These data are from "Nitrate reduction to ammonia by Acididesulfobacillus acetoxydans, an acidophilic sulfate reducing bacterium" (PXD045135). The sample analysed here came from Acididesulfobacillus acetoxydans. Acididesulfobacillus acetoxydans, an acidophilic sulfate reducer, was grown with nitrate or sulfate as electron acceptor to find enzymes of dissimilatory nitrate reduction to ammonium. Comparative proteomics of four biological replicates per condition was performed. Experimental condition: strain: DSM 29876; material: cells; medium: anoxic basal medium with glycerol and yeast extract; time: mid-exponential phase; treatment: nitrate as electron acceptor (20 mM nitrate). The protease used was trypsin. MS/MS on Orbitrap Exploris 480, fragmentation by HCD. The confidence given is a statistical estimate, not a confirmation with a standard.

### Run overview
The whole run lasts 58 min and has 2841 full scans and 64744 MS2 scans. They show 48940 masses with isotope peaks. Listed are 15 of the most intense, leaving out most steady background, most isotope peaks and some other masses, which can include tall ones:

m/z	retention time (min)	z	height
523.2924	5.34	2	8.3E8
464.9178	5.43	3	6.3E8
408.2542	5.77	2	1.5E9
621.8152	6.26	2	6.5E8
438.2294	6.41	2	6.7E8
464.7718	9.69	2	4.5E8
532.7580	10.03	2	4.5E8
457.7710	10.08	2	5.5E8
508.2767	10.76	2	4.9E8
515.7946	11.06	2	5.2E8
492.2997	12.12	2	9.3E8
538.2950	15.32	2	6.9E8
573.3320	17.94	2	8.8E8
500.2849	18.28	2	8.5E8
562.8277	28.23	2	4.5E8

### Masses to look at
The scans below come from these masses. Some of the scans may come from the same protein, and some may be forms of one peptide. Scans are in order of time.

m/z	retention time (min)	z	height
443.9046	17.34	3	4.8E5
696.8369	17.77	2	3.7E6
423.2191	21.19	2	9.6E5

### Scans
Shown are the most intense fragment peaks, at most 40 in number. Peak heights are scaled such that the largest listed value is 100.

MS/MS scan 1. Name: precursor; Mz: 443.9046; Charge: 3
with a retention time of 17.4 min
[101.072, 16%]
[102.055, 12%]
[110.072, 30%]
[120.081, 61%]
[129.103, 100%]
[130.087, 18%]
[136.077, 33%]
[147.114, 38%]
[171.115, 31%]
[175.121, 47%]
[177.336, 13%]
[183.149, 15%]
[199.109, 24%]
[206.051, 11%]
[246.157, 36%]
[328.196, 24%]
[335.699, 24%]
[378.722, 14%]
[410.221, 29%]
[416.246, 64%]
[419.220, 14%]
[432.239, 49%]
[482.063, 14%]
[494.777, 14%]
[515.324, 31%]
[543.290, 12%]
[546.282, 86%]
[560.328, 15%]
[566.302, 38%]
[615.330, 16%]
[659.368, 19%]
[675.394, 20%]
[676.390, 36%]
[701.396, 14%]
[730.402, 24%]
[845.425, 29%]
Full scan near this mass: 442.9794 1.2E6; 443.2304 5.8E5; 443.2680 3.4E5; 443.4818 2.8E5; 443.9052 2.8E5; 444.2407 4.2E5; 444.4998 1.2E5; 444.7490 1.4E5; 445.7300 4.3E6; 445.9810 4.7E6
Assignment: TPTGKDALNWAR
Certainty: secure, 99%
Protein: Imidazole glycerol phosphate synthase subunit HisF (hisF, A0A8S0Y3U1)
Fragment ions: 175.121 is y1; 246.157 is y2; 432.239 is y3; 546.282 is y4; 659.368 is y5; 730.402 is y6; 845.425 is y7; 566.302 is y10++; 410.221 is y11+++; 199.109 is b2; 171.115 is a2

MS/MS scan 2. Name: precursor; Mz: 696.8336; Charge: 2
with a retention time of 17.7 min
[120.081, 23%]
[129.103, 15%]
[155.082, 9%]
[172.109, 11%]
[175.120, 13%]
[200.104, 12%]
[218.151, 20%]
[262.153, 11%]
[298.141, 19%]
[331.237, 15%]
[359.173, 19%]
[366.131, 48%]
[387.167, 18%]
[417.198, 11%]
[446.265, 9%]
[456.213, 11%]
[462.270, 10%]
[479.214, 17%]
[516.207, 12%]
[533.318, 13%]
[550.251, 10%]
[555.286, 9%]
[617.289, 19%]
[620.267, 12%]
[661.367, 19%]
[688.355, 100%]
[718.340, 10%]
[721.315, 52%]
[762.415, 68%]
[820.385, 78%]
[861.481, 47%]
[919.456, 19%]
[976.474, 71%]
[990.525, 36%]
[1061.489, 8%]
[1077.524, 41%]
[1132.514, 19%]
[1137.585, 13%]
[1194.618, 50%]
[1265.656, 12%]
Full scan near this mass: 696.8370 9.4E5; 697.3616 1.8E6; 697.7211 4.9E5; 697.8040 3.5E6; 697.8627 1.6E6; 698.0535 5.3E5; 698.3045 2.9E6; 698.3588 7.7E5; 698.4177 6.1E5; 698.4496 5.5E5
Assignment: DSLTGVVTNDESR
Certainty: secure, 99%
Protein: 4Fe-4S ferredoxin iron-sulfur binding domain protein (DEACI_1342, A0A8S0W7F2)
Fragment ions: 175.120 is y1; 262.153 is y2; 620.267 is y5; 721.315 is y6; 820.385 is y7; 919.456 is y8; 976.474 is y9; 1077.524 is y10; 417.198 is b4; 298.141 is b3-H2O; 456.213 is b5-H2O; 555.286 is b6-H2O
Probably mixed in: QAGFEVTQATVSR, 2+, precursor 697.36. Ions: 200.104 is b2; 462.270 is y4; 661.367 is y6; 762.415 is y7; 861.481 is y8; 990.525 is y9; 1194.618 is y11; 1265.656 is y12

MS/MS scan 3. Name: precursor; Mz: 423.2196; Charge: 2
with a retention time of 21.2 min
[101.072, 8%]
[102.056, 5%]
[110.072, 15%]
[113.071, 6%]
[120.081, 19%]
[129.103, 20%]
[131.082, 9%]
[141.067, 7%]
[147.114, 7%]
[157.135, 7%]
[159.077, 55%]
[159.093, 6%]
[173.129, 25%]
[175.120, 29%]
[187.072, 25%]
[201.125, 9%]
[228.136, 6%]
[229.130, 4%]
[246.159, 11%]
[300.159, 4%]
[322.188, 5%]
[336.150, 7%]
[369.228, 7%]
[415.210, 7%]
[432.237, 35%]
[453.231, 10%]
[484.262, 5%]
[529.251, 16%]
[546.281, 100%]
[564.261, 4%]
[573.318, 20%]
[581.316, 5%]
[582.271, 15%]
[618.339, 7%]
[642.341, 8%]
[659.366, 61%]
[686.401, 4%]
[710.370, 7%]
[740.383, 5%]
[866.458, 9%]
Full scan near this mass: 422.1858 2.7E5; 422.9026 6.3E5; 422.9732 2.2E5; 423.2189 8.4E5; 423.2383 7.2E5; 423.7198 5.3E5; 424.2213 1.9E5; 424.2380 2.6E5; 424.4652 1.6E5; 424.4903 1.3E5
Relative to scan 1, the neutral mass is about 484.27 Da lighter. Recurring here: scan 1's y1, y2, y3, y4 and y5.
Assignment: DALNWAR
Certainty: secure, 99%
Protein: Imidazole glycerol phosphate synthase subunit HisF (hisF, A0A8S0Y3U1)
Fragment ions: 175.120 is y1; 246.159 is y2; 432.237 is y3; 546.281 is y4; 659.366 is y5; 187.072 is b2; 300.159 is b3; 229.130 is y2-NH3; 415.210 is y3-NH3; 529.251 is y4-NH3; 642.341 is y5-NH3; 582.271 is b5-H2O; 159.077 is a2; 228.136 is internal-LN; 159.093 is imm(W)

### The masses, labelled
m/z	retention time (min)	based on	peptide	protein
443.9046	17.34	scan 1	TPTGKDALNWAR	hisF
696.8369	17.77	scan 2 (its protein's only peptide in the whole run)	DSLTGVVTNDESR	4Fe-4S ferredoxin iron-sulfur binding domain protein (A0A8S0W7F2) (rests on one peptide)
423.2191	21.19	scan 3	DALNWAR	hisF

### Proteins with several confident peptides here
- Scans 1 and 3: 2 peptides of Imidazole glycerol phosphate synthase subunit HisF (hisF, A0A8S0Y3U1). These scans cover residues 148-159 of its 258 residues.